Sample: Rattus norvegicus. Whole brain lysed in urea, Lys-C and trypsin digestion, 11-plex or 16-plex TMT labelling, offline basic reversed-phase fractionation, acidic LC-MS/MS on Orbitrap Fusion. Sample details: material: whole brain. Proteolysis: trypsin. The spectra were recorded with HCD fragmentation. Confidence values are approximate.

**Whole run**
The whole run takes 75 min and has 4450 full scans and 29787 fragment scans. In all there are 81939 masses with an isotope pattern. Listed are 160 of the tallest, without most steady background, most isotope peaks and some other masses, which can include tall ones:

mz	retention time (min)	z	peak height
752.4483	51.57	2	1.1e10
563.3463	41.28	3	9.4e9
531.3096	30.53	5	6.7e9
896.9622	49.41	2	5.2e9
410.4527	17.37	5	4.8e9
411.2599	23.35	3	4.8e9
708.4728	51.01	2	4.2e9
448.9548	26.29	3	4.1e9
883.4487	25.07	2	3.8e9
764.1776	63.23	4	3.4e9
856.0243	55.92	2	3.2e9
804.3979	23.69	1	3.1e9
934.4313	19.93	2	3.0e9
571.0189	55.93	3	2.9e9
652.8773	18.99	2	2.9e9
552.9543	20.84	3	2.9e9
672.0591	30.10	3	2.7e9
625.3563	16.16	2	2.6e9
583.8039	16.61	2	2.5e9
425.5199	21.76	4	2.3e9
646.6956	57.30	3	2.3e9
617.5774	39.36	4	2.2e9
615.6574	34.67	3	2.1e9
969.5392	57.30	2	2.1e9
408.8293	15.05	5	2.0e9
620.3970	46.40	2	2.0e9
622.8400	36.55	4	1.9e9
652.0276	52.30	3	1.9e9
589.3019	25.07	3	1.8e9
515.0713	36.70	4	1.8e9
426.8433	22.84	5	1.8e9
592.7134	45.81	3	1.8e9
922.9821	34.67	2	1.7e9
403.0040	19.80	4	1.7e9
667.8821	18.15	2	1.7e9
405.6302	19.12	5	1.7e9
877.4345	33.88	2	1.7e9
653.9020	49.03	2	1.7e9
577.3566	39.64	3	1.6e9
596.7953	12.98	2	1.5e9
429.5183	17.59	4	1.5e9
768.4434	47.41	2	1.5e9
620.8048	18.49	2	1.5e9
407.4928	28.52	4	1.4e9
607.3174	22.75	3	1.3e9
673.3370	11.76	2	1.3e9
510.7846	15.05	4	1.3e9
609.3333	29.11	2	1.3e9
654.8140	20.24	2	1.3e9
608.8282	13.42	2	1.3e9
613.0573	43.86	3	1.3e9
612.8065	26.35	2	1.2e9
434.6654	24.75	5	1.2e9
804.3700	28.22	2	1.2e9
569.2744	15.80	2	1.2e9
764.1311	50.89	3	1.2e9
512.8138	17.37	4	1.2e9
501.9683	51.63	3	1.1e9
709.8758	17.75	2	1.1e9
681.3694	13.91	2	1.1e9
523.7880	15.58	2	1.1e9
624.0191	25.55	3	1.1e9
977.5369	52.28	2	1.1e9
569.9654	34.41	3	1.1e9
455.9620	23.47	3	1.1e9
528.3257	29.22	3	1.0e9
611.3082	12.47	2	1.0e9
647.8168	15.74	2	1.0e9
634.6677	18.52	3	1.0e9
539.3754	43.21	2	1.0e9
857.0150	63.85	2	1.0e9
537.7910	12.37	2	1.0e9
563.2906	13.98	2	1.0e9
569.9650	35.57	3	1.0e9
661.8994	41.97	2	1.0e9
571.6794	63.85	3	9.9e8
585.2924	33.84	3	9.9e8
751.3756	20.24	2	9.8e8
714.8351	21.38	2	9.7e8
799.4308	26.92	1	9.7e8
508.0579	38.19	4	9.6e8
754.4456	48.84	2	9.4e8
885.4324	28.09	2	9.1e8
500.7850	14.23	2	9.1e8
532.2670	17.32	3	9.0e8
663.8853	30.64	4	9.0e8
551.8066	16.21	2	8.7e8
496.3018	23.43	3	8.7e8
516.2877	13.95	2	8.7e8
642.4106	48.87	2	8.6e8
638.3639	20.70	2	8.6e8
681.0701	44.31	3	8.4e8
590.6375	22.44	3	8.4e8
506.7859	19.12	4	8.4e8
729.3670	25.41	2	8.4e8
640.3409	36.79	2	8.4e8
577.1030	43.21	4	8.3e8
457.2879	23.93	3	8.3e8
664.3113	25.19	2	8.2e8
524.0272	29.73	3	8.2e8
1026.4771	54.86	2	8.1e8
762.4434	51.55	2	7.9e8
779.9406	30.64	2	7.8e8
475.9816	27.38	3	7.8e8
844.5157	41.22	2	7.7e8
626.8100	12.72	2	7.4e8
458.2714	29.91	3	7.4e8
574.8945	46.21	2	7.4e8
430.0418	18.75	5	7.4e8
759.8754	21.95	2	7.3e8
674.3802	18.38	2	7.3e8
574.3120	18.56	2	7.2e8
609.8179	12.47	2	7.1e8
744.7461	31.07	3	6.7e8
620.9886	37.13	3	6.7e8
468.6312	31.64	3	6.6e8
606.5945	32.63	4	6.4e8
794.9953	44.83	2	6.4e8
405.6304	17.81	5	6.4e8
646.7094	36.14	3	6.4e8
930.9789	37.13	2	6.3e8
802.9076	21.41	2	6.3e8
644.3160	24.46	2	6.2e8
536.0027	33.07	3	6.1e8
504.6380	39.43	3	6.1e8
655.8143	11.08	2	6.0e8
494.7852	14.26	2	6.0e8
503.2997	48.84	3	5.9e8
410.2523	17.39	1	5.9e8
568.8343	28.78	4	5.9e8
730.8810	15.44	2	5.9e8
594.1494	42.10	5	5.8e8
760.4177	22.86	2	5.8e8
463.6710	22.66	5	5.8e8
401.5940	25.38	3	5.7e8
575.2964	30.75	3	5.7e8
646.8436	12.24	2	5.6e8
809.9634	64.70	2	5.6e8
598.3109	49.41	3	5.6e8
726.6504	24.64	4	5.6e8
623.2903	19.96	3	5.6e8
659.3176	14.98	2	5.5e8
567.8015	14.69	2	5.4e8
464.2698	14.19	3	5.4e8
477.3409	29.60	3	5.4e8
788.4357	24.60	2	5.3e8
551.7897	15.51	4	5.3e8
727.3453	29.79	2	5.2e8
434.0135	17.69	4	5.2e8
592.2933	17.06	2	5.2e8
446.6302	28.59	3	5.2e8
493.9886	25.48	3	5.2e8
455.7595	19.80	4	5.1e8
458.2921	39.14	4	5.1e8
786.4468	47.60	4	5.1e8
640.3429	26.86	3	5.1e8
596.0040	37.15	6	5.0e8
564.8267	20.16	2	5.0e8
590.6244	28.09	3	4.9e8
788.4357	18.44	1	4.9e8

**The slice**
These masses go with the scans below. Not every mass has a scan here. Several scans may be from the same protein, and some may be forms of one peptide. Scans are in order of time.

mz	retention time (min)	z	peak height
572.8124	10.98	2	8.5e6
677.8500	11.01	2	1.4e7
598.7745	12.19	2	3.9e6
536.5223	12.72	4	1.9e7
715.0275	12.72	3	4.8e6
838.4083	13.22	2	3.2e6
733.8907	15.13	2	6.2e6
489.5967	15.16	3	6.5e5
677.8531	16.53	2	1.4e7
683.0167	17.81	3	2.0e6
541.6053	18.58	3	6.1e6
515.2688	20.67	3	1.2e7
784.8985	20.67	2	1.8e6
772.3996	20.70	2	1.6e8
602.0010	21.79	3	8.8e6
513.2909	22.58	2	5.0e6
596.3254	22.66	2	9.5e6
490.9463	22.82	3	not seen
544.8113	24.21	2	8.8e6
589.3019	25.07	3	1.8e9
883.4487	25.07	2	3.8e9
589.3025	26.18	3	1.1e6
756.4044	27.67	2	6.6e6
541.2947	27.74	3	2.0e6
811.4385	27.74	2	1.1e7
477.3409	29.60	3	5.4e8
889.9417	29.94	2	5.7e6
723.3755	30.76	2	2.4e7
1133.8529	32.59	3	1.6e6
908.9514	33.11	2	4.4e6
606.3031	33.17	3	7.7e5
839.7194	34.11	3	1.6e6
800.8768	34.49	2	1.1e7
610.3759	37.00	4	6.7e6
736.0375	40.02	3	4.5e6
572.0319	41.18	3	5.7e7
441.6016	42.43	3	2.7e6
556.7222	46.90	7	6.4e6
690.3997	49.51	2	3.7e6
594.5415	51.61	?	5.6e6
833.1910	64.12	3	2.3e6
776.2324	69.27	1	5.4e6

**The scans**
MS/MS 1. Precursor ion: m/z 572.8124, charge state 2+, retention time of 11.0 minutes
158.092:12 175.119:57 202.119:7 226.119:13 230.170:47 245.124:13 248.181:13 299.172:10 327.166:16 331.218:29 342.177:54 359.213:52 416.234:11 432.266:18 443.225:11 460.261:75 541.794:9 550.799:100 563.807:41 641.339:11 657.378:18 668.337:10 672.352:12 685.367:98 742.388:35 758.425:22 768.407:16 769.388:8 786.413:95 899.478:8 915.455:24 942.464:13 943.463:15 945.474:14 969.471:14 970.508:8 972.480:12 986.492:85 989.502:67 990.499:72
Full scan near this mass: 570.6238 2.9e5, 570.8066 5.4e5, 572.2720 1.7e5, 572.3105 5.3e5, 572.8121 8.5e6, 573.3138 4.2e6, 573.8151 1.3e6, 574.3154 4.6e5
Fragment annotation:
175.119	y1
359.213	b1
460.261	b2
685.367	b4
786.413	b5
970.508	b7
158.092	y1-NH3
245.124	y2-NH3
342.177	y3-NH3
443.225	y4-NH3
668.337	b4-NH3
768.407	b5-H2O
769.388	b5-NH3
331.218	a1
432.266	a2
657.378	a4
758.425	a5
563.807	p-H2O^2
226.119	int(PQ)
327.166	int(TPQ)
230.170	whole tag
Peptide: (+229.16)-ETPQTPSR (confidence 0.98)
Source protein: Serine/arginine repetitive matrix 2 (Srrm2, A0A8I6A2Y2)

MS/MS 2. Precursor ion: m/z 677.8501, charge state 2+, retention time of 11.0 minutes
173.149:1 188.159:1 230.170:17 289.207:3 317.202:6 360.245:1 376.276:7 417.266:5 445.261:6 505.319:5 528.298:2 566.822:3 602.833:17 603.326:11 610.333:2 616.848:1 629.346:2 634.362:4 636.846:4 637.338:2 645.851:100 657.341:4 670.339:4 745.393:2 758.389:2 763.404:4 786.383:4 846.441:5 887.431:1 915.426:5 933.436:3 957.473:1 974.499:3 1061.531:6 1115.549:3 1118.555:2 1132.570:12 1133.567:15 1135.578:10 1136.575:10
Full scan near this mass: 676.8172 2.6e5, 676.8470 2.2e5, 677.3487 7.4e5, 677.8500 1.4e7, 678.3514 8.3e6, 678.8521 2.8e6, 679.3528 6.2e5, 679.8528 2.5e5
Fragment annotation:
376.276	y1
505.319	y2
634.362	y3
763.404	y4
317.202	b1
445.261	b2
745.393	y4-H2O
846.441	y5-CH4SO
974.499	y6-CH4SO
528.298	b3-CH4SO
657.341	b4-CH4SO
786.383	b5-CH4SO
915.426	b6-CH4SO
289.207	a1
417.266	a2
645.851	p-CH4SO^2
230.170	whole tag
Peptide: (+229.16)-SQM(+15.99)EEEK(+229.16) (confidence 0.90)
Source protein: 1-phosphatidylinositol 4,5-bisphosphate phosphodiesterase beta-1 (Plcb1, P10687)

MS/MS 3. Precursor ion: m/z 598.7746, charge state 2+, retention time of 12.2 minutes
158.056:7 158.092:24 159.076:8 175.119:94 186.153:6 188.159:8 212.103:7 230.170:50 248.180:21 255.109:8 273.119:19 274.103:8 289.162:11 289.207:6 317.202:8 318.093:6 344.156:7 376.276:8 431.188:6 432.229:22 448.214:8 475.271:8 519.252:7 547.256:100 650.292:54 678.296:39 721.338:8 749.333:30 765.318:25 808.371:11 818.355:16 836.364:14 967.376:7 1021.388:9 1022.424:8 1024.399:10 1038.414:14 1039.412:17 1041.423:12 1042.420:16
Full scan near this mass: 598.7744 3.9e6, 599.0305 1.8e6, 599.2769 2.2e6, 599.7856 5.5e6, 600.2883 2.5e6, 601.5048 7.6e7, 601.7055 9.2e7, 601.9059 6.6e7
Fragment annotation:
175.119	y1
448.214	y4
519.252	y5
650.292	y6
765.318	y7
317.202	b1
432.229	b2
547.256	b3
678.296	b4
749.333	b5
836.364	b6
1022.424	b8
158.092	y1-NH3
273.119	y2-NH3
344.156	y3-NH3
431.188	y4-NH3
818.355	b6-H2O
289.207	a1
721.338	a5
808.371	a6
159.076	int(AS)
274.103	int(SAD)
230.170	whole tag
Peptide: (+229.16)-SDDMASADR (confidence 0.99)
Source protein: CaM kinase-like vesicle-associated protein (Camkv, Q63092)

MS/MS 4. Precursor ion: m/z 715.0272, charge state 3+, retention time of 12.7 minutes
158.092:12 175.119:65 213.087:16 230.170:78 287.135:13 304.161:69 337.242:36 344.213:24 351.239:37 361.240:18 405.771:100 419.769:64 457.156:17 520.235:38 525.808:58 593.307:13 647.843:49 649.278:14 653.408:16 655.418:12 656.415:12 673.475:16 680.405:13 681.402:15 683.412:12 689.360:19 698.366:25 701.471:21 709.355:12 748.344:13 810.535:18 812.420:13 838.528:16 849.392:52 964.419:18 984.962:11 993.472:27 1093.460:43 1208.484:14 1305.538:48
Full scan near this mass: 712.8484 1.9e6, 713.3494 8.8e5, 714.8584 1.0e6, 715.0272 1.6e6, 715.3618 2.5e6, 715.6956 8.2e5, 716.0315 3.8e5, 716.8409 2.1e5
Fragment annotation:
175.119	y1
304.161	y2
520.235	y4
649.278	y5
748.344	y6
849.392	y7
964.419	y8
1093.460	y9
1208.484	y10
1305.538	y11
344.213	b1
701.471	b2
351.239	b2^2
838.528	b3
419.769	b3^2
525.808	b5^2
647.843	b7^2
698.366	b8^2
812.420	b10^2
158.092	y1-NH3
287.135	y2-NH3
689.360	b8-H2O^2
673.475	a2
810.535	a3
709.355	p-NH3^3
213.087	int(PD)
457.156	int(PDED)
230.170	whole tag
Peptide: (+229.16)-NK(+229.16)HPDEDTVESEER (confidence 0.99)
Source protein: Protein phosphatase 4, regulatory subunit 2 (Ppp4r2, D4A8H5)

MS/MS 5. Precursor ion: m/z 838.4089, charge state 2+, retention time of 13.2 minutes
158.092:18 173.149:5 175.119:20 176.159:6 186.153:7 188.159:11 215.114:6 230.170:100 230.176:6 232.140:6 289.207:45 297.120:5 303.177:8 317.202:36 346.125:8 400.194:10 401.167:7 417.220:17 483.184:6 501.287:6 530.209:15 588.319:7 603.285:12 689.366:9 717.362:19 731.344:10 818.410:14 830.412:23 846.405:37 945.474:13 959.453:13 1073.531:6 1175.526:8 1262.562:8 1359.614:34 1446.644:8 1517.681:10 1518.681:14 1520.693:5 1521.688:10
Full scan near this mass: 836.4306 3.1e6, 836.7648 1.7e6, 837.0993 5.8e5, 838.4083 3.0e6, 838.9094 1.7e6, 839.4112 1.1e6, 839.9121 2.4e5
Fragment annotation:
175.119	y1
232.140	y2
303.177	y3
417.220	y4
603.285	y6
731.344	y7
830.412	y8
959.453	y9
1175.526	y11
1262.562	y12
1359.614	y13
317.202	b1
501.287	b3
588.319	b4
717.362	b5
846.405	b6
945.474	b7
1073.531	b8
158.092	y1-NH3
215.114	y2-NH3
400.194	y4-NH3
289.207	a1
689.366	a5
818.410	a6
346.125	int(SEE)
401.167	int(PSSE)
530.209	int(PSSEE)
230.170	whole tag
Peptide: (+229.16)-SPSSEEVQGENAGR (confidence 0.99)
Source protein: 1-phosphatidylinositol 4,5-bisphosphate phosphodiesterase beta-1 (Plcb1, P10687)

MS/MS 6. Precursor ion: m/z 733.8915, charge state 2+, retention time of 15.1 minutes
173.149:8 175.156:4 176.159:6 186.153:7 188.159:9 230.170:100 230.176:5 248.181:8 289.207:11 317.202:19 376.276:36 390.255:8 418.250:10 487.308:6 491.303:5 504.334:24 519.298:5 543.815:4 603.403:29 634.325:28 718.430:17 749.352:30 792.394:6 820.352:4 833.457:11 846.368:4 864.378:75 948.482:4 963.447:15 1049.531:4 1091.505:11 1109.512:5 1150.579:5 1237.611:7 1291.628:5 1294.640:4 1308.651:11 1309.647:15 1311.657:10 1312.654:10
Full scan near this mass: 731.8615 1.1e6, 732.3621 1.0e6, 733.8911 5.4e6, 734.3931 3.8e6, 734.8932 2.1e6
Fragment annotation:
376.276	y1
504.334	y2
603.403	y3
718.430	y4
833.457	y5
948.482	y6
1049.531	y7
1150.579	y8
317.202	b1
418.250	b2
519.298	b3
634.325	b4
749.352	b5
864.378	b6
963.447	b7
1091.505	b8
487.308	y2-NH3
846.368	b6-H2O
289.207	a1
390.255	a2
491.303	a3
230.170	whole tag
Peptide: (+229.16)-STTDDDVQK(+229.16) (confidence 0.99)
Source protein: Nuclear receptor coactivator (Ncoa1, A0A8I6GLM3)

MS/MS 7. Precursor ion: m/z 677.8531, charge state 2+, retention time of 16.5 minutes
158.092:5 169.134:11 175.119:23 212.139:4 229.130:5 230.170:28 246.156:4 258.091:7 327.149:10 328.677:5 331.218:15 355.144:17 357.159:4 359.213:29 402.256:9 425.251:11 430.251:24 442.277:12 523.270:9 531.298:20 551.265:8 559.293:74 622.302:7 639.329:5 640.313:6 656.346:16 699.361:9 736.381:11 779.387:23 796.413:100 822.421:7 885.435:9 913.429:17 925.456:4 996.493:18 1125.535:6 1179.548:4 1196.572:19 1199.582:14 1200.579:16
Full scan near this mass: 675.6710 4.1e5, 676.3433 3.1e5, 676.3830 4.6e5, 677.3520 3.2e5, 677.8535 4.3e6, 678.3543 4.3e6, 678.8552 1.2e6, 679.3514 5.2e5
Fragment annotation:
175.119	y1
246.156	y2
442.277	y4
699.361	y6
796.413	y7
925.456	y8
996.493	y9
359.213	b1
430.251	b2
559.293	b3
656.346	b4
913.429	b6
158.092	y1-NH3
229.130	y2-NH3
425.251	y4-NH3
779.387	y7-NH3
331.218	a1
402.256	a2
531.298	a3
885.435	a6
258.091	int(PC(+57.02))
355.144	int(PPC(+57.02))
357.159	int(C(+57.02)PV)
551.265	int(PPC(+57.02)PV)
622.302	int(PPC(+57.02)PVA)
230.170	whole tag
Peptide: (+229.16)-EAEPPC(+57.02)PVAR (confidence 0.99)
Source protein: Opioid growth factor receptor (Ogfr, Q9QXY4)

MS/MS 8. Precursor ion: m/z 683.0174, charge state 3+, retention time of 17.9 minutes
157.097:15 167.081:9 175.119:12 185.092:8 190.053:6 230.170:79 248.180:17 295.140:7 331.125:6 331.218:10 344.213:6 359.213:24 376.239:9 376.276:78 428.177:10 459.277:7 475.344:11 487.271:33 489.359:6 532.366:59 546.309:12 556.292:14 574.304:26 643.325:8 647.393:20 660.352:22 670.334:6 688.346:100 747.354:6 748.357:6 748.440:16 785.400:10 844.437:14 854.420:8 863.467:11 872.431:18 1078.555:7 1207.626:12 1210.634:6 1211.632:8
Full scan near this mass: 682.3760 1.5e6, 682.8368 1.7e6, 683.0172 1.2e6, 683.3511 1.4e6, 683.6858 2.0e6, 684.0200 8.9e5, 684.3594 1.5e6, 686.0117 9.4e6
Fragment annotation:
376.276	y1
475.344	y2
532.366	y3
647.393	y4
748.440	y5
863.467	y6
1078.555	y8
359.213	b1
487.271	b2
574.304	b3
688.346	b4
785.400	b5
872.431	b6
556.292	b3-H2O
670.334	b4-H2O
854.420	b6-H2O
331.218	a1
459.277	a2
546.309	a3
660.352	a4
844.437	a6
157.097	int(GV)
167.081	int(PS-H2O)
185.092	int(PS)
331.125	int(SQD)
428.177	int(PSQD)
230.170	whole tag
Peptide: (+229.16)-EQSNPSPSQDTDGVK(+229.16) (confidence 0.99)
Source protein: Signal-induced proliferation-associated 1 like 3 (Sipa1l3, F1LYG2)

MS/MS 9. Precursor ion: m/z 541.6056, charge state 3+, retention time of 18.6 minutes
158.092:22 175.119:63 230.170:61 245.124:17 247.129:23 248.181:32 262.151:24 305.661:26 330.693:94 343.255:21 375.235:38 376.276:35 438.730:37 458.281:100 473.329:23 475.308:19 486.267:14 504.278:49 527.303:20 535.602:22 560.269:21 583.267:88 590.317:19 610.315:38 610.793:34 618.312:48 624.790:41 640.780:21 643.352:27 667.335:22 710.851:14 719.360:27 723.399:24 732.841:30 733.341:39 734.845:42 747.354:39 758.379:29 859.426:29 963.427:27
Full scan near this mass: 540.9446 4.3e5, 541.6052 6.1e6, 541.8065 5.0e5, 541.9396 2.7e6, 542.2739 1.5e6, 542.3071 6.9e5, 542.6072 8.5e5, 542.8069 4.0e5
Fragment annotation:
175.119	y1
262.151	y2
375.235	y3
504.278	y4
330.693	y5^2
438.730	y7^2
583.267	y9^2
640.780	y10^2
343.255	b1
458.281	b2
618.312	b3
747.354	b4
963.427	b6
560.269	b7^2
624.790	b8^2
158.092	y1-NH3
245.124	y2-NH3
486.267	y4-H2O
643.352	y5-NH3
758.379	y6-NH3
859.426	y7-NH3
590.317	a3
719.360	a4
535.602	p-H2O^3
230.170	whole tag
Peptide: (+229.16)-LDC(+57.02)ETDREISR (confidence 0.99)
Source protein: Ras-related protein Rab-12 (Rab12, P35284)

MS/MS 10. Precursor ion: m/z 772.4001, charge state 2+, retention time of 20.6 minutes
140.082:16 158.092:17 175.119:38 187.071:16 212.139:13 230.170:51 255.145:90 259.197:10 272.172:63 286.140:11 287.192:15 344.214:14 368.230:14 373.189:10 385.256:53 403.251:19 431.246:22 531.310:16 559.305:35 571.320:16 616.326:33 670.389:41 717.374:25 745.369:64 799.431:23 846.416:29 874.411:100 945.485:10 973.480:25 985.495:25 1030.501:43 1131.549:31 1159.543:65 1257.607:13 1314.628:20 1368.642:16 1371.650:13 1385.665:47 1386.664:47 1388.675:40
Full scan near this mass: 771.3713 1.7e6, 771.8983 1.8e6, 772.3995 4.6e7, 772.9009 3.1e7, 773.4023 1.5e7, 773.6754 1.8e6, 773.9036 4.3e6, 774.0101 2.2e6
Fragment annotation:
175.119	y1
272.172	y2
385.256	y3
571.320	y5
670.389	y6
799.431	y7
985.495	y9
1257.607	y12
287.192	b1
344.214	b2
431.246	b3
559.305	b4
616.326	b5
745.369	b6
874.411	b7
973.480	b8
1030.501	b9
1159.543	b10
158.092	y1-NH3
255.145	y2-NH3
368.230	y3-NH3
259.197	a1
403.251	a3
531.310	a4
717.374	a6
846.416	a7
945.485	a8
1131.549	a10
187.071	int(GE)
286.140	int(EVG)
230.170	whole tag
Peptide: (+229.16)-GGSQGEEVGELPR (confidence 0.99)
Source protein: 2',3'-cyclic-nucleotide 3'-phosphodiesterase (Cnp, P13233)

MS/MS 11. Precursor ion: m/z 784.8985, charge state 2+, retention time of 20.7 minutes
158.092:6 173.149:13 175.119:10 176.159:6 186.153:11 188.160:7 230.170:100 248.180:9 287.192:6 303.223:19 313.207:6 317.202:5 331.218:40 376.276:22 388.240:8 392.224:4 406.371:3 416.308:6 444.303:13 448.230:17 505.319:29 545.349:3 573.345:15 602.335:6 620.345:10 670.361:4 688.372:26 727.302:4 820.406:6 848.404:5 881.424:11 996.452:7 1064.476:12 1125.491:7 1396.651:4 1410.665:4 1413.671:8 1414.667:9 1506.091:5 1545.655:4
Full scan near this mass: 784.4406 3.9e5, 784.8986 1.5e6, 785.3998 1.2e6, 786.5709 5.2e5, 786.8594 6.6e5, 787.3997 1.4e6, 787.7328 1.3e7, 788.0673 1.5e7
Fragment annotation:
376.276	y1
505.319	y2
620.345	y3
881.424	y5
996.452	y6
1125.491	y7
331.218	b1
444.303	b2
573.345	b3
688.372	b4
848.404	b5
1064.476	b7
602.335	y3-H2O
670.361	b4-H2O
303.223	a1
416.308	a2
545.349	a3
820.406	a5
230.170	whole tag
Peptide: (+229.16)-TIEDC(+57.02)TDEK(+229.16) (confidence 0.99)
Source protein: Interleukin-1 receptor-associated kinase 4 (Irak4, A0A8I6G1H3)

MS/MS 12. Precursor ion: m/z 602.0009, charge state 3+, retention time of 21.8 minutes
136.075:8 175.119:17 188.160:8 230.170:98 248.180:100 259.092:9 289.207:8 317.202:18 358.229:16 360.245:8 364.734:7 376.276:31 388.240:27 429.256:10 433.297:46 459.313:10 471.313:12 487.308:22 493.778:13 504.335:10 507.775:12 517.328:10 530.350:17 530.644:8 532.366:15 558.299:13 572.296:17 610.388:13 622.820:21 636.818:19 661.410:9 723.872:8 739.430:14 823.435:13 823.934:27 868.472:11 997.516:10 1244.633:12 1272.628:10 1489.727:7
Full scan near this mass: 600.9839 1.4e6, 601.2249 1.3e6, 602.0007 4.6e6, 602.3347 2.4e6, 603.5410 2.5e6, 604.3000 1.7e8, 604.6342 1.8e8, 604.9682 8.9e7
Fragment annotation:
376.276	y1
433.297	y2
532.366	y3
661.410	y4
358.229	b1
471.313	b2
507.775	b6^2
572.296	b7^2
1272.628	b8
636.818	b8^2
610.388	b3-NH3
739.430	b4-NH3
868.472	b5-NH3
997.516	b6-NH3
1244.633	a8
230.170	whole tag
Peptide: (+229.16)-QLREEEEEVGK(+229.16) (confidence 0.99)
Source protein: Coiled-coil domain containing 12 (Predicted), isoform CRA_a (Ccdc12, A6I3G1)

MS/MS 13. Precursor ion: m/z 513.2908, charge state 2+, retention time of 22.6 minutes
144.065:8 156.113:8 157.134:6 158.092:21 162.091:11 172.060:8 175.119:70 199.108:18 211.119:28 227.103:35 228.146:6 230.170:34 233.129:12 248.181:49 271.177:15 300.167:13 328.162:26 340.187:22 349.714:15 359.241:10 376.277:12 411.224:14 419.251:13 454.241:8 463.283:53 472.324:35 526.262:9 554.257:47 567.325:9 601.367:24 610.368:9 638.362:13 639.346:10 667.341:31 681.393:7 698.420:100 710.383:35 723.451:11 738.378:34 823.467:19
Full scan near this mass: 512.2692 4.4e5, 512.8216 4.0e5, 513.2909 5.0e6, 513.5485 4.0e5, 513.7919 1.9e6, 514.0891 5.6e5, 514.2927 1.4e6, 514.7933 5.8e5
Fragment annotation:
175.119	y1
300.167	y5^2
144.065	b1
738.378	b7
158.092	y1-NH3
271.177	y2-NH3
710.383	a7
Peptide: (+42.01)-TVLAHSSLR (confidence 0.35); or (+229.16)-PGPPC(+57.02)LR (confidence 0.10); or anything else (confidence 0.55)
The fragments do not clearly separate these candidates.
Source protein: N-terminal kinase-like protein (Scyl1, A0ABK0L6H0), if the peptide is right

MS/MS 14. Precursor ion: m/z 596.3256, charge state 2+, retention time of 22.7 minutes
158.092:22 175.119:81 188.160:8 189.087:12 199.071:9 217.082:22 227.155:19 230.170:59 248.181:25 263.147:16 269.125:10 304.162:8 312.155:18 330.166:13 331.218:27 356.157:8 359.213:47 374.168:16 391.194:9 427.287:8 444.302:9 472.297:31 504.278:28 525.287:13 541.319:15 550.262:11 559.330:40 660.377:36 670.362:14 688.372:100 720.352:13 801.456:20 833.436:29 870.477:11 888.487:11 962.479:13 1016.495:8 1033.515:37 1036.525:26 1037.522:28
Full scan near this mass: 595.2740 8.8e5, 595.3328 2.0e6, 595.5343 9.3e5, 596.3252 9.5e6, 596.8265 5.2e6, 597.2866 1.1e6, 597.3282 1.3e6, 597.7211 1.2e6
Fragment annotation:
175.119	y1
304.162	y2
391.194	y3
504.278	y4
720.352	y6
833.436	y7
359.213	b1
472.297	b2
559.330	b3
688.372	b4
801.456	b5
888.487	b6
158.092	y1-NH3
374.168	y3-NH3
541.319	b3-H2O
670.362	b4-H2O
870.477	b6-H2O
331.218	a1
444.302	a2
660.377	a4
189.087	int(SE-CO)
199.071	int(SE-H2O)
217.082	int(SE)
312.155	int(LSE-H2O)
330.166	int(LSE)
230.170	whole tag
Peptide: (+229.16)-ELSEISER (confidence 0.99)
Source protein: Solute carrier family 4 member 1 adaptor protein (Slc4a1ap, A0A8I6A1K0)

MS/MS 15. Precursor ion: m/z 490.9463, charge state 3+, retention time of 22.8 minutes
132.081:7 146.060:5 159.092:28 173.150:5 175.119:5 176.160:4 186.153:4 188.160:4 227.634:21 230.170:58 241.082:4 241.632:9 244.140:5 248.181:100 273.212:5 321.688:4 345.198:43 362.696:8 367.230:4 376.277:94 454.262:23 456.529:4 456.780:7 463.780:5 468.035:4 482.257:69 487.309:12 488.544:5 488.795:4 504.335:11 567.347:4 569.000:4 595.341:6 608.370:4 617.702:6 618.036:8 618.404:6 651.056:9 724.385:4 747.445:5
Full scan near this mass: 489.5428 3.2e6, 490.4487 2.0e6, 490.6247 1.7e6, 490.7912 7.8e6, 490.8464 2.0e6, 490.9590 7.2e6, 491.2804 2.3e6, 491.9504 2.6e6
Fragment annotation:
376.277	y1
618.404	y3
747.445	y4
345.198	b1
482.257	b2
241.632	b2^2
595.341	b3
724.385	b4
362.696	b4^2
454.262	a2
567.347	a3
230.170	whole tag
Peptide: (+229.16)-DHLEEEIK(+229.16) (confidence 0.98)
Source protein: Thyroid hormone receptor interactor 11 (Trip11, A0A8I5ZKA2)

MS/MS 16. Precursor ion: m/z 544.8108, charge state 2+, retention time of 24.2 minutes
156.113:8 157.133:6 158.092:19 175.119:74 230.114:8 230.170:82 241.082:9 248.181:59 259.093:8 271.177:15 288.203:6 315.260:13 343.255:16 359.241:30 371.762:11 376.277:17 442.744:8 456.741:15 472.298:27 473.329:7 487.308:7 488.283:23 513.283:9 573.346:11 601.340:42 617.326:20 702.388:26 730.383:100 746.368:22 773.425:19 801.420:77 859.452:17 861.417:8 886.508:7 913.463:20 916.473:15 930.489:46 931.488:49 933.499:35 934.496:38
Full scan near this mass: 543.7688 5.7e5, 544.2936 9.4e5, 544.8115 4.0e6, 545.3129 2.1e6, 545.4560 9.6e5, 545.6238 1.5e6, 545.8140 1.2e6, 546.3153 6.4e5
Fragment annotation:
175.119	y1
288.203	y2
359.241	y3
488.283	y4
617.326	y5
746.368	y6
343.255	b1
472.298	b2
601.340	b3
730.383	b4
801.420	b5
158.092	y1-NH3
271.177	y2-NH3
315.260	a1
573.346	a3
702.388	a4
773.425	a5
241.082	int(EE-H2O)
259.093	int(EE)
230.170	whole tag
Peptide: (+229.16)-LEEEALR (confidence 0.99)
Source protein: Coiled-coil domain containing 12 (Predicted), isoform CRA_a (Ccdc12, A6I3G1)

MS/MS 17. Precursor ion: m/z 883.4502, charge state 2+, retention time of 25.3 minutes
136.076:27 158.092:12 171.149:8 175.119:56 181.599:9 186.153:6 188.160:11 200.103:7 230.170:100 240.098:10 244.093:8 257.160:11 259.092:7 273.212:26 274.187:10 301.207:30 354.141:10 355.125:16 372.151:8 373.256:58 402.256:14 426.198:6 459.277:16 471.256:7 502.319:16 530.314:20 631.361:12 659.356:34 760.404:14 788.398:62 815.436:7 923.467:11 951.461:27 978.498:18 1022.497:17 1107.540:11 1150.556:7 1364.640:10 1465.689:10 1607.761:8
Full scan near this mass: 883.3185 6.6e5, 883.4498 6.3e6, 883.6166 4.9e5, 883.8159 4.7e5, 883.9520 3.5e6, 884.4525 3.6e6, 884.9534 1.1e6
Fragment annotation:
175.119	y1
274.187	y2
373.256	y3
815.436	y7
978.498	y8
1107.540	y9
1364.640	y12
1465.689	y13
301.207	b1
402.256	b2
459.277	b3
530.314	b4
659.356	b5
788.398	b6
951.461	b7
1022.497	b8
1150.556	b9
158.092	y1-NH3
257.160	y2-NH3
471.256	y4-NH3
273.212	a1
502.319	a4
631.361	a5
760.404	a6
923.467	a7
200.103	int(AQ)
244.093	int(QD)
259.092	int(EE)
372.151	int(QQD)
136.076	immonium Y
230.170	whole tag
Peptide: (+229.16)-ATGAEEYAQQDVVR (confidence 0.99)
Source protein: 2',3'-cyclic-nucleotide 3'-phosphodiesterase (Cnp, P13233)

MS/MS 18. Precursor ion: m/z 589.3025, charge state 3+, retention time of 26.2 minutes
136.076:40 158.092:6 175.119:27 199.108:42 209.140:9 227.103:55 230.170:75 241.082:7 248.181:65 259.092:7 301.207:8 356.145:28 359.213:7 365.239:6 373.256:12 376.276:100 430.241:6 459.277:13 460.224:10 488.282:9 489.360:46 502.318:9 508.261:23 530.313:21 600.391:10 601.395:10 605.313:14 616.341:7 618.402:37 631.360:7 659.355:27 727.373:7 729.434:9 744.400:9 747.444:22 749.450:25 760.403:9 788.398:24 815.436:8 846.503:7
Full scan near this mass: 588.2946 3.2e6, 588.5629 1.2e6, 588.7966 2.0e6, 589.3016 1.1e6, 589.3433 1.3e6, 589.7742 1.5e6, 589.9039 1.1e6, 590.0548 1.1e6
The same neutral mass as scan 17, in a different charge state. Shared peaks include scan 17's b1, b3, b4, b5, b6, y1, y3 and y7.
Fragment annotation:
175.119	y1
373.256	y3
488.282	y4
616.341	y5
744.400	y6
815.436	y7
301.207	b1
459.277	b3
530.313	b4
659.355	b5
788.398	b6
158.092	y1-NH3
727.373	y6-NH3
502.318	a4
631.360	a5
760.403	a6
136.076	immonium Y
230.170	whole tag
Peptide: (+229.16)-ATGAEEYAQQDVVR (confidence 0.99)
Source protein: 2',3'-cyclic-nucleotide 3'-phosphodiesterase (Cnp, P13233)

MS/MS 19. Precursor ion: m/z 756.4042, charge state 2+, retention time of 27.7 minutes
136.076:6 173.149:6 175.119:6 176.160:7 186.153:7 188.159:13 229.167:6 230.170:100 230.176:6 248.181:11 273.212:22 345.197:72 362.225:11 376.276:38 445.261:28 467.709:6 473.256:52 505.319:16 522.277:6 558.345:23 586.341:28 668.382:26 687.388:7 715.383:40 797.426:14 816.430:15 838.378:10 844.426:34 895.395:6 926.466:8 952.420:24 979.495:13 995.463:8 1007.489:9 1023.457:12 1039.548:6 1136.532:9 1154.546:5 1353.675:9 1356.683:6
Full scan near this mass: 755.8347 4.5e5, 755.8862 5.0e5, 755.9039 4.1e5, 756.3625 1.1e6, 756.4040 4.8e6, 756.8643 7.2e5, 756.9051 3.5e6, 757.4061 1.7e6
Fragment annotation:
376.276	y1
505.319	y2
668.382	y3
797.426	y4
926.466	y5
1039.548	y6
345.197	b1
473.256	b2
586.341	b3
715.383	b4
844.426	b5
1007.489	b6
1136.532	b7
445.261	a2
558.345	a3
687.388	a4
816.430	a5
979.495	a6
136.076	immonium Y
230.170	whole tag
Peptide: (+229.16)-DQLEEYEK(+229.16) (confidence 0.99)
Source protein: YLP motif-containing protein 1 (Ylpm1, P0CB49)

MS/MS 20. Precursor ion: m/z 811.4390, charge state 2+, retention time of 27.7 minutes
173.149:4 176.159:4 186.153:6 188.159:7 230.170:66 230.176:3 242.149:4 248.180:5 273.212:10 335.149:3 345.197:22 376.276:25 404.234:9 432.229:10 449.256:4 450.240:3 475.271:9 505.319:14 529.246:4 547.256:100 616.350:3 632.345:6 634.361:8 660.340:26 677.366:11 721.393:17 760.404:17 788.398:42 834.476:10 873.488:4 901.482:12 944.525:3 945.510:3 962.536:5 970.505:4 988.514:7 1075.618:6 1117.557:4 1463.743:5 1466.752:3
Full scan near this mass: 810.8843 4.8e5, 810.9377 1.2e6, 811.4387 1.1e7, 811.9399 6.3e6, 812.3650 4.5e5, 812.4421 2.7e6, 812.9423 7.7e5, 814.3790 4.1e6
Fragment annotation:
376.276	y1
505.319	y2
634.361	y3
721.393	y4
834.476	y5
962.536	y6
1075.618	y7
345.197	b1
432.229	b2
547.256	b3
660.340	b4
788.398	b5
901.482	b6
988.514	b7
1117.557	b8
616.350	y3-H2O
944.525	y6-H2O
945.510	y6-NH3
529.246	b3-H2O
970.505	b7-H2O
404.234	a2
632.345	a4
760.404	a5
873.488	a6
242.149	int(LQ)
230.170	whole tag
Peptide: (+229.16)-DSDLQLSEEK(+229.16) (confidence 0.99)
Source protein: Protein phosphatase 4, regulatory subunit 2 (Ppp4r2, D4A8H5)

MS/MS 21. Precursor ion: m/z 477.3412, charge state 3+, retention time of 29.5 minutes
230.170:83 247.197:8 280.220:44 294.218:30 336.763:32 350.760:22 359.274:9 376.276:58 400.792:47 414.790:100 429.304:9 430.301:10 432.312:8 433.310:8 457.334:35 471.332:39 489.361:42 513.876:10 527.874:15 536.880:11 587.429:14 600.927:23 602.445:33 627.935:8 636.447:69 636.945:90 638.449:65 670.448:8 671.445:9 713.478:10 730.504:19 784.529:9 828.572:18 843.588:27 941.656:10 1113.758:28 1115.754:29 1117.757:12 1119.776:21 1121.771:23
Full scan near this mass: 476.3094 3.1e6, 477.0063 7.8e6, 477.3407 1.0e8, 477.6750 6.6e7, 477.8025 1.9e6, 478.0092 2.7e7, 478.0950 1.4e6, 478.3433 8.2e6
Fragment annotation:
376.276	y1
489.361	y2
730.504	y5
843.588	y6
587.429	b1
294.218	b1^2
350.760	b2^2
941.656	b5
471.332	b5^2
527.874	b6^2
713.478	y5-NH3
230.170	whole tag
Peptide: (+229.16)-K(+229.16)LAVAIK(+229.16) (confidence 0.50); or anything else (confidence 0.50)
Source protein: Interleukin-1 receptor-associated kinase 4 (Irak4, A0A8I6G1H3), if the peptide is right

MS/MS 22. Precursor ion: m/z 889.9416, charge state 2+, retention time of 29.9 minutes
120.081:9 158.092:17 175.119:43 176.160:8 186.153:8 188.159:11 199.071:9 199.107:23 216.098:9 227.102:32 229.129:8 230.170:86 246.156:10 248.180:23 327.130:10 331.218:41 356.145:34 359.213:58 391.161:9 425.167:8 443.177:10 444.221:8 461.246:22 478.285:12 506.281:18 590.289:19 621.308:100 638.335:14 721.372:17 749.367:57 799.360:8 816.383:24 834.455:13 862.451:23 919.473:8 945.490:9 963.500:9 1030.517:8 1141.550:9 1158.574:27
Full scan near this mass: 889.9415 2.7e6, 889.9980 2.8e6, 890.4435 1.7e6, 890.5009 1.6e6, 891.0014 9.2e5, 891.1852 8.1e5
Fragment annotation:
175.119	y1
246.156	y2
461.246	y4
590.289	y5
816.383	y7
1030.517	y9
1158.574	y10
359.213	b1
506.281	b2
621.308	b3
749.367	b4
862.451	b5
963.500	b6
158.092	y1-NH3
229.129	y2-NH3
444.221	y4-NH3
799.360	y7-NH3
1141.550	y10-NH3
945.490	b6-H2O
331.218	a1
478.285	a2
721.372	a4
834.455	a5
199.107	int(TP)
216.098	int(SQ)
227.102	int(PE)
356.145	int(PEE)
391.161	int(FDQ)
443.177	int(PEES)
120.081	immonium F
230.170	whole tag
Peptide: (+229.16)-EFDQLTPEESQAR (confidence 0.99)
Source protein: Reticulocalbin-3 (Rcn3, I6L9G5)

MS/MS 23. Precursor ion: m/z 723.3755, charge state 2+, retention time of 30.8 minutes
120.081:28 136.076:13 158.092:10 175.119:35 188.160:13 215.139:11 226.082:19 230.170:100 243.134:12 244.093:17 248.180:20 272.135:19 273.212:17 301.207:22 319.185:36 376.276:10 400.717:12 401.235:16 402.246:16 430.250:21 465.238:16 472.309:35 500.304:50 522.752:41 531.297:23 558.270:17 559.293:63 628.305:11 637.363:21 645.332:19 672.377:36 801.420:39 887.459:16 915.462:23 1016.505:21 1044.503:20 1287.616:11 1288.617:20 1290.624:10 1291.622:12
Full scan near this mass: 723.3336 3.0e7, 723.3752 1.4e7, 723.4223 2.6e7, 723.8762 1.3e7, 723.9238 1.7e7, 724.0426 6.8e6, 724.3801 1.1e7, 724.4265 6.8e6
Fragment annotation:
175.119	y1
402.246	y3
645.332	y5
887.459	y7
1016.505	y8
301.207	b1
430.250	b2
559.293	b3
672.377	b4
801.420	b5
915.462	b6
1044.503	b7
158.092	y1-NH3
272.135	y2-NH3
628.305	y5-NH3
273.212	a1
215.139	int(EL-CO)
226.082	int(EN-H2O)
243.134	int(EL)
244.093	int(EN)
230.170	whole tag
Peptide: (+229.16)-AEELENELNR (confidence 0.99)
Source protein: Coiled coil domain containing 88A (Ccdc88a, A0ABK0LW68)

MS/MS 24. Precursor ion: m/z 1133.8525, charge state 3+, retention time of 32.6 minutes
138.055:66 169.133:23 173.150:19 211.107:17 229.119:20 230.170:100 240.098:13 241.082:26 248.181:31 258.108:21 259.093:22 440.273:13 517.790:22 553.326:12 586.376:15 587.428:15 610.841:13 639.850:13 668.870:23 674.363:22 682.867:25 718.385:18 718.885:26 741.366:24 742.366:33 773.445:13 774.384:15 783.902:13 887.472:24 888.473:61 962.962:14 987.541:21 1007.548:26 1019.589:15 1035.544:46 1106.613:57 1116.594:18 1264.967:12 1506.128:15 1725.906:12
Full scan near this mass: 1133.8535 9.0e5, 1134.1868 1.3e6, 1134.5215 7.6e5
Fragment annotation:
587.428	b1
517.790	b5^2
610.841	b7^2
682.867	b9^2
718.385	b10^2
783.902	b11^2
962.962	b14^2
258.108	y2-H2O
259.093	y2-NH3
230.170	whole tag
718.885	b10^2+i
Peptide: (+229.16)-K(+229.16)TGEC(+57.02)VSGSAMENDEATEVTDEPVEQE (confidence 0.90)
Source protein: Protein phosphatase 4, regulatory subunit 2 (Ppp4r2, D4A8H5)

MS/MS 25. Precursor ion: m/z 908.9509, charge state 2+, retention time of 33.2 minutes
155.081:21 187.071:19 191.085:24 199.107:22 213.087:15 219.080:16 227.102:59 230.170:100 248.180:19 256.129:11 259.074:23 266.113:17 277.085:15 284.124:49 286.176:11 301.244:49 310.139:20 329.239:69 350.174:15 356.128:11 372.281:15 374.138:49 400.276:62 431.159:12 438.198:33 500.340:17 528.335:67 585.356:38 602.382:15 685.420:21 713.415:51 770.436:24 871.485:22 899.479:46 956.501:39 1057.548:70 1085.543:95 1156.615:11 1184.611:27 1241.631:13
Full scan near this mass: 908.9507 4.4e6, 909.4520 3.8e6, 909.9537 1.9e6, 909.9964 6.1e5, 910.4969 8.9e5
Fragment annotation:
350.174	y3
329.239	b1
400.276	b2
528.335	b3
585.356	b4
713.415	b5
770.436	b6
899.479	b7
956.501	b8
1085.543	b9
1184.611	b10
1241.631	b11
286.176	y3-CH4SO
301.244	a1
372.281	a2
500.340	a3
685.420	a5
871.485	a7
1057.548	a9
1156.615	a10
155.081	int(GP)
187.071	int(GE)
191.085	int(M(+15.99)A-CO)
199.107	int(PE-CO)
219.080	int(M(+15.99)A)
227.102	int(PE)
259.074	int(EM(+15.99)-H2O)
266.113	int(GPE-H2O)
277.085	int(EM(+15.99))
284.124	int(GPE)
356.128	int(PEM(+15.99)-H2O)
374.138	int(PEM(+15.99))
431.159	int(GPEM(+15.99))
230.170	whole tag
Peptide: (+229.16)-VAQGQGEGEVGPEM(+15.99)AL (confidence 0.99)
Source protein: NADH dehydrogenase [ubiquinone] 1 beta subcomplex subunit 7 (Ndufb7, D3ZLT1)

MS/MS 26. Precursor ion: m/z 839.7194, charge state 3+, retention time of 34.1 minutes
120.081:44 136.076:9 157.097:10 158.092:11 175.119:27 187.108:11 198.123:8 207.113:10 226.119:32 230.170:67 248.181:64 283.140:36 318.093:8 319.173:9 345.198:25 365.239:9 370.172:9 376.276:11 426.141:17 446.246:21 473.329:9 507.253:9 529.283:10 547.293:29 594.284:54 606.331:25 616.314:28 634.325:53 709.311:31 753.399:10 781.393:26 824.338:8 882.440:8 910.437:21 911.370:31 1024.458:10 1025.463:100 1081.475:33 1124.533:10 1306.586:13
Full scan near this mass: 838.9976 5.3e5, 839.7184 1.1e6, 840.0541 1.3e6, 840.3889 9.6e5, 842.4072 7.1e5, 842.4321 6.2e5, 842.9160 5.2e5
Fragment annotation:
175.119	y1
319.173	y3
507.253	y5
594.284	y6
709.311	y7
824.338	y8
911.370	y9
1024.458	y10
1081.475	y11
1306.586	y13
345.198	b1
446.246	b2
547.293	b3
634.325	b4
781.393	b5
910.437	b6
1025.463	b7
1124.533	b8
158.092	y1-NH3
529.283	b3-H2O
616.314	b4-H2O
606.331	a4
753.399	a5
882.440	a6
187.108	int(VS)
198.123	int(PQ-CO)
226.119	int(PQ)
283.140	int(PQG)
318.093	int(SDD)
370.172	int(SPQG)
120.081	immonium F
230.170	whole tag
Peptide: (+229.16)-DTTSFEDVSPQGISDDSSTGSR (confidence 0.99)
Source protein: Coiled coil domain containing 88A (Ccdc88a, A0ABK0LW68)

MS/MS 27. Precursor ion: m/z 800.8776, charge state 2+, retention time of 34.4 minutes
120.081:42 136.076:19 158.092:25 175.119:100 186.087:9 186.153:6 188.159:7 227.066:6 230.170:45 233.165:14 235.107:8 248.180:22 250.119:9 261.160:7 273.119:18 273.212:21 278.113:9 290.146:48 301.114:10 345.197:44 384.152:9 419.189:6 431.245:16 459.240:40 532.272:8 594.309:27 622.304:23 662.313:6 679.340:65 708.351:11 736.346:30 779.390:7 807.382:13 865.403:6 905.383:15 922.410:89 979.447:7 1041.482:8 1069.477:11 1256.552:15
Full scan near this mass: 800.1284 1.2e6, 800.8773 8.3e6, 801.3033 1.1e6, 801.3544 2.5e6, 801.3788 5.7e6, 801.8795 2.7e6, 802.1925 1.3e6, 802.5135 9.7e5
Fragment annotation:
175.119	y1
290.146	y2
419.189	y3
532.272	y4
679.340	y5
865.403	y7
979.447	y8
1256.552	y10
345.197	b1
459.240	b2
622.304	b3
736.346	b4
807.382	b5
922.410	b6
1069.477	b7
158.092	y1-NH3
273.119	y2-NH3
662.313	y5-NH3
905.383	b6-NH3
431.245	a2
594.309	a3
708.351	a4
779.390	a5
1041.482	a7
186.087	int(NA)
233.165	int(FL-CO)
250.119	int(NY-CO)
261.160	int(FL)
278.113	int(NY)
301.114	int(NAD)
120.081	immonium F
136.076	immonium Y
230.170	whole tag
Peptide: (+229.16)-DNYNADFLEDR (confidence 0.99)
Source protein: Sorting nexin-16 (Snx16, P57769)

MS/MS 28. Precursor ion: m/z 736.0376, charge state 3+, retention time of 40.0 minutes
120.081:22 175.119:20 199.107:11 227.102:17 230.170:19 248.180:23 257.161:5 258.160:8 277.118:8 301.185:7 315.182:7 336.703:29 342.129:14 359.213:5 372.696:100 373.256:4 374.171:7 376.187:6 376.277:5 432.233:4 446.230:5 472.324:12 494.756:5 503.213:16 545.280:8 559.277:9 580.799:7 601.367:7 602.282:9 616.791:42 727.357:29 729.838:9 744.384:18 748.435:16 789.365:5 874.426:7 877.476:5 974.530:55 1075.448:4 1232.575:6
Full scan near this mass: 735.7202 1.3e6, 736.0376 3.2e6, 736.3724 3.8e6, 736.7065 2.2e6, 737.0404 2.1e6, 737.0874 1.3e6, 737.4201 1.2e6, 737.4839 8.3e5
Fragment annotation:
175.119	y1
373.256	y3
472.324	y4
601.367	y5
301.185	y5^2
748.435	y6
877.476	y7
974.530	y8
545.280	y9^2
359.213	b1
258.160	b2^2
315.182	b3^2
744.384	b4
372.696	b4^2
446.230	b5^2
494.756	b6^2
559.277	b7^2
1232.575	b8
616.791	b8^2
729.838	b10^2
257.161	y2-NH3
727.357	b4-NH3
874.426	b5-NH3
199.107	int(PE-CO)
227.102	int(PE)
277.118	int(EF)
342.129	int(PED)
374.171	int(FPE)
376.187	int(FEV)
503.213	int(PEFE)
602.282	int(PEFEV)
120.081	immonium F
230.170	whole tag
Peptide: (+229.16)-ERNDFPEDPEFEVVVR (confidence 0.99)
Source protein: Phosphatidylinositol 4-kinase type 2-alpha (Pi4k2a, Q99M64)

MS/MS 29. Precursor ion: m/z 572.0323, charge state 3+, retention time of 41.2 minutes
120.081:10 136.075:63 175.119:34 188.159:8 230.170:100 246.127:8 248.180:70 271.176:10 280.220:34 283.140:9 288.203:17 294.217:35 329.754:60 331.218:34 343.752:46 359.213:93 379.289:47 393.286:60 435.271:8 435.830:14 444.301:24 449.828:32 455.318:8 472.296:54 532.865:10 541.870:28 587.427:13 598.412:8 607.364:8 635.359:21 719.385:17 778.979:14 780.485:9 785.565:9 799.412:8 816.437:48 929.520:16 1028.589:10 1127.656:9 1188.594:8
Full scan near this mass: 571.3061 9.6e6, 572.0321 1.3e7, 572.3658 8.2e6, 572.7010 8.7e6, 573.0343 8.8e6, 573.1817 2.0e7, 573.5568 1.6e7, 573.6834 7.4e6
Fragment annotation:
175.119	y1
288.203	y2
719.385	y6
816.437	y7
929.520	y8
1028.589	y9
1127.656	y10
587.427	b1
294.217	b1^2
343.752	b2^2
785.565	b3
393.286	b3^2
449.828	b4^2
541.870	b6^2
598.412	b7^2
271.176	y2-NH3
799.412	y7-NH3
532.865	b6-H2O^2
230.170	whole tag
Peptide: (+229.16)-K(+229.16)VVLPSLAC(+57.02)LR (confidence 0.99)
Source protein: 1-phosphatidylinositol 4,5-bisphosphate phosphodiesterase beta-1 (Plcb1, P10687)

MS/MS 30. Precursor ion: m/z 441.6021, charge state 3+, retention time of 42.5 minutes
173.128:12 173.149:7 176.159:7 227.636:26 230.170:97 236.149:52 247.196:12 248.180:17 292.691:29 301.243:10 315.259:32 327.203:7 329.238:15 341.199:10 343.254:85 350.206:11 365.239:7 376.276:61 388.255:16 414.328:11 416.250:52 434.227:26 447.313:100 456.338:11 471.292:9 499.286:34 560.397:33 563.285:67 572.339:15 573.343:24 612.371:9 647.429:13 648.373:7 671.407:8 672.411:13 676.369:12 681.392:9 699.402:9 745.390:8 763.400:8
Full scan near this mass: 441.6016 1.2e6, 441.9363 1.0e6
Fragment annotation:
376.276	y1
447.313	y2
560.397	y3
647.429	y4
416.250	b1
563.285	b2
676.369	b3
763.400	b4
499.286	b2-CH4SO
612.371	b3-CH4SO
699.402	b4-CH4SO
745.390	b4-H2O
388.255	a1
648.373	a3
230.170	whole tag
Peptide: (+229.16)-WM(+15.99)LSLAK(+229.16) (confidence 0.99)
Source protein: 2',3'-cyclic-nucleotide 3'-phosphodiesterase (Cnp, P13233)

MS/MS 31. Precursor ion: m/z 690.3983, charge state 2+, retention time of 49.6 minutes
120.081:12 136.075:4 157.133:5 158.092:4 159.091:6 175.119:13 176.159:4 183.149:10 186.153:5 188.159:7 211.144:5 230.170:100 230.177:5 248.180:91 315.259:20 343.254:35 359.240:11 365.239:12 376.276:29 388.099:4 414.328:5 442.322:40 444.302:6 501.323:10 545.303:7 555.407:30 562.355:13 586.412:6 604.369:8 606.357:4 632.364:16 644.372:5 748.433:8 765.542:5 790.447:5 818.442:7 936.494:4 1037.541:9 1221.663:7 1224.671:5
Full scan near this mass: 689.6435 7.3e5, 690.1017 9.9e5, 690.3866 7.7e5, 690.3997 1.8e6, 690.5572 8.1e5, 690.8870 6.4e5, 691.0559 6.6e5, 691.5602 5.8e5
Fragment annotation:
376.276	y1
562.355	y2
748.433	y3
936.494	y5
1037.541	y6
343.254	b1
444.302	b2
501.323	b3
632.364	b4
818.442	b5
315.259	a1
604.369	a4
790.447	a5
159.091	immonium W
230.170	whole tag
Peptide: (+229.16)-LTGMWWK(+229.16) (confidence 0.99)
Source protein: Mitochondrial adenyl nucleotide antiporter SLC25A23 (Slc25a23, M0R4V4)

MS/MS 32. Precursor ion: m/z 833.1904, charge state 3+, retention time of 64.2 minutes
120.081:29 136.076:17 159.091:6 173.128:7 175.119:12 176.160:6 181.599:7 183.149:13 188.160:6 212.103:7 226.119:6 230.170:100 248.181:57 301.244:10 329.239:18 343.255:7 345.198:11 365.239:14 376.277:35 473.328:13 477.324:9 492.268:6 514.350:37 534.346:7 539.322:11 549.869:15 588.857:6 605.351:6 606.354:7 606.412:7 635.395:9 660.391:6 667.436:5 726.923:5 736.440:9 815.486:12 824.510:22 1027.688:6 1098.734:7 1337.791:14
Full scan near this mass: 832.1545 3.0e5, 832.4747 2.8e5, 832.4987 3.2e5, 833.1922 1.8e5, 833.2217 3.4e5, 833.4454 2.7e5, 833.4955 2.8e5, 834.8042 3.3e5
Fragment annotation:
376.277	y1
1027.688	b5
514.350	b5^2
1098.734	b6
549.869	b6^2
606.412	b7^2
230.170	whole tag
Peptide: (+229.16)-K(+229.16)LLVDAILNQLVDVEK(+229.16) (confidence 0.90)
Source protein: Ufm1-specific protease 2 (Ufsp2, Q5XIB4)

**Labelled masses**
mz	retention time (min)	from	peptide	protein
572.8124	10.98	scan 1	(+229.16)-ETPQTPSR	Srrm2
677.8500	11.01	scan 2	(+229.16)-SQM(+15.99)EEEK(+229.16)	Plcb1
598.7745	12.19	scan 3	(+229.16)-SDDMASADR	Camkv
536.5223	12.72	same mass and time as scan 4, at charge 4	(+229.16)-NK(+229.16)HPDEDTVESEER	Ppp4r2
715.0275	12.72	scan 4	(+229.16)-NK(+229.16)HPDEDTVESEER	Ppp4r2
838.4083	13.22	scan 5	(+229.16)-SPSSEEVQGENAGR	Plcb1
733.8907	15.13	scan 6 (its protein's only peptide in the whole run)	(+229.16)-STTDDDVQK(+229.16)	Ncoa1 (rests on one peptide)
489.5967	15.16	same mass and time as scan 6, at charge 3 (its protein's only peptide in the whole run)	(+229.16)-STTDDDVQK(+229.16)	Ncoa1 (rests on one peptide)
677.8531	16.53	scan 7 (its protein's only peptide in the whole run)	(+229.16)-EAEPPC(+57.02)PVAR	Ogfr (rests on one peptide)
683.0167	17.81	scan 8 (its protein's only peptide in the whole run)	(+229.16)-EQSNPSPSQDTDGVK(+229.16)	Sipa1l3 (rests on one peptide)
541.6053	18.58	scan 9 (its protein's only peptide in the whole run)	(+229.16)-LDC(+57.02)ETDREISR	Rab12 (rests on one peptide)
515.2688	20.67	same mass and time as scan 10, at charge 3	(+229.16)-GGSQGEEVGELPR	Cnp
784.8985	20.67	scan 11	(+229.16)-TIEDC(+57.02)TDEK(+229.16)	Irak4
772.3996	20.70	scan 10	(+229.16)-GGSQGEEVGELPR	Cnp
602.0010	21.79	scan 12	(+229.16)-QLREEEEEVGK(+229.16)	Ccdc12
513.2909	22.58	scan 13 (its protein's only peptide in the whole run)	(+42.01)-TVLAHSSLR (only a guess)	Scyl1, if the peptide is right (rests on one peptide)
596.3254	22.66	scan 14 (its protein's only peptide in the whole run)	(+229.16)-ELSEISER	Slc4a1ap (rests on one peptide)
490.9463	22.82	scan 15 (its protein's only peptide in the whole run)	(+229.16)-DHLEEEIK(+229.16)	Trip11 (rests on one peptide)
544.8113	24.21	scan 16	(+229.16)-LEEEALR	Ccdc12
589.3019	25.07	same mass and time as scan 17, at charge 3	(+229.16)-ATGAEEYAQQDVVR	Cnp
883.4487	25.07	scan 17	(+229.16)-ATGAEEYAQQDVVR	Cnp
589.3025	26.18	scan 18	(+229.16)-ATGAEEYAQQDVVR	Cnp
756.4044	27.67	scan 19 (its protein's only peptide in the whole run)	(+229.16)-DQLEEYEK(+229.16)	Ylpm1 (rests on one peptide)
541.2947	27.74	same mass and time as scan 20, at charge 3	(+229.16)-DSDLQLSEEK(+229.16)	Ppp4r2
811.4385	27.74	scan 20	(+229.16)-DSDLQLSEEK(+229.16)	Ppp4r2
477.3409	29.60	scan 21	(+229.16)-K(+229.16)LAVAIK(+229.16) (uncertain)	Irak4, if the peptide is right
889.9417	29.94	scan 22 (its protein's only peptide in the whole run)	(+229.16)-EFDQLTPEESQAR	Rcn3 (rests on one peptide)
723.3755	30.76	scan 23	(+229.16)-AEELENELNR	Ccdc88a
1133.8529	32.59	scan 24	(+229.16)-K(+229.16)TGEC(+57.02)VSGSAMENDEATEVTDEPVEQE	Ppp4r2
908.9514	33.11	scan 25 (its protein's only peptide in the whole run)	(+229.16)-VAQGQGEGEVGPEM(+15.99)AL	Ndufb7 (rests on one peptide)
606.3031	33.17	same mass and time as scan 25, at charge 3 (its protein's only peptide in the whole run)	(+229.16)-VAQGQGEGEVGPEM(+15.99)AL	Ndufb7 (rests on one peptide)
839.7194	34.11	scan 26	(+229.16)-DTTSFEDVSPQGISDDSSTGSR	Ccdc88a
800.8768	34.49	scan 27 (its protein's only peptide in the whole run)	(+229.16)-DNYNADFLEDR	Snx16 (rests on one peptide)
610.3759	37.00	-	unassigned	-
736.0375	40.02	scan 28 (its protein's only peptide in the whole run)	(+229.16)-ERNDFPEDPEFEVVVR	Pi4k2a (rests on one peptide)
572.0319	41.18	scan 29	(+229.16)-K(+229.16)VVLPSLAC(+57.02)LR	Plcb1
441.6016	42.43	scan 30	(+229.16)-WM(+15.99)LSLAK(+229.16)	Cnp
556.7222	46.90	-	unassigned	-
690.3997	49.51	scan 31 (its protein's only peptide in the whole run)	(+229.16)-LTGMWWK(+229.16)	Slc25a23 (rests on one peptide)
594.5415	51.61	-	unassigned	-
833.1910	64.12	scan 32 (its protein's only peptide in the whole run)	(+229.16)-K(+229.16)LLVDAILNQLVDVEK(+229.16)	Ufsp2 (rests on one peptide)
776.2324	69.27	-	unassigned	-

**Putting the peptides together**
- Scans 2, 5 and 29: 3 peptides of 1-phosphatidylinositol 4,5-bisphosphate phosphodiesterase beta-1 (Plcb1, P10687). These scans cover residues 736-746, 1089-1095 and 1197-1210 of its 1216 residues.
- Scans 4, 20 and 24: 3 peptides of Protein phosphatase 4, regulatory subunit 2 (Ppp4r2, D4A8H5). These scans cover residues 201-210, 230-243 and 387-413 of its 413 residues.
- Scans 10, 17, 18 and 30: 3 peptides of 2',3'-cyclic-nucleotide 3'-phosphodiesterase (Cnp, P13233). These scans cover residues 261-274, 356-368 and 379-385 of its 420 residues.
- Scans 12 and 16: 2 peptides of Coiled-coil domain containing 12 (Predicted), isoform CRA_a (Ccdc12, A6I3G1). These scans cover residues 11-17 and 43-53 of its 166 residues.
- Scans 23 and 26: 2 peptides of Coiled coil domain containing 88A (Ccdc88a, A0ABK0LW68). These scans cover residues 627-636 and 1559-1580 of its 2016 residues.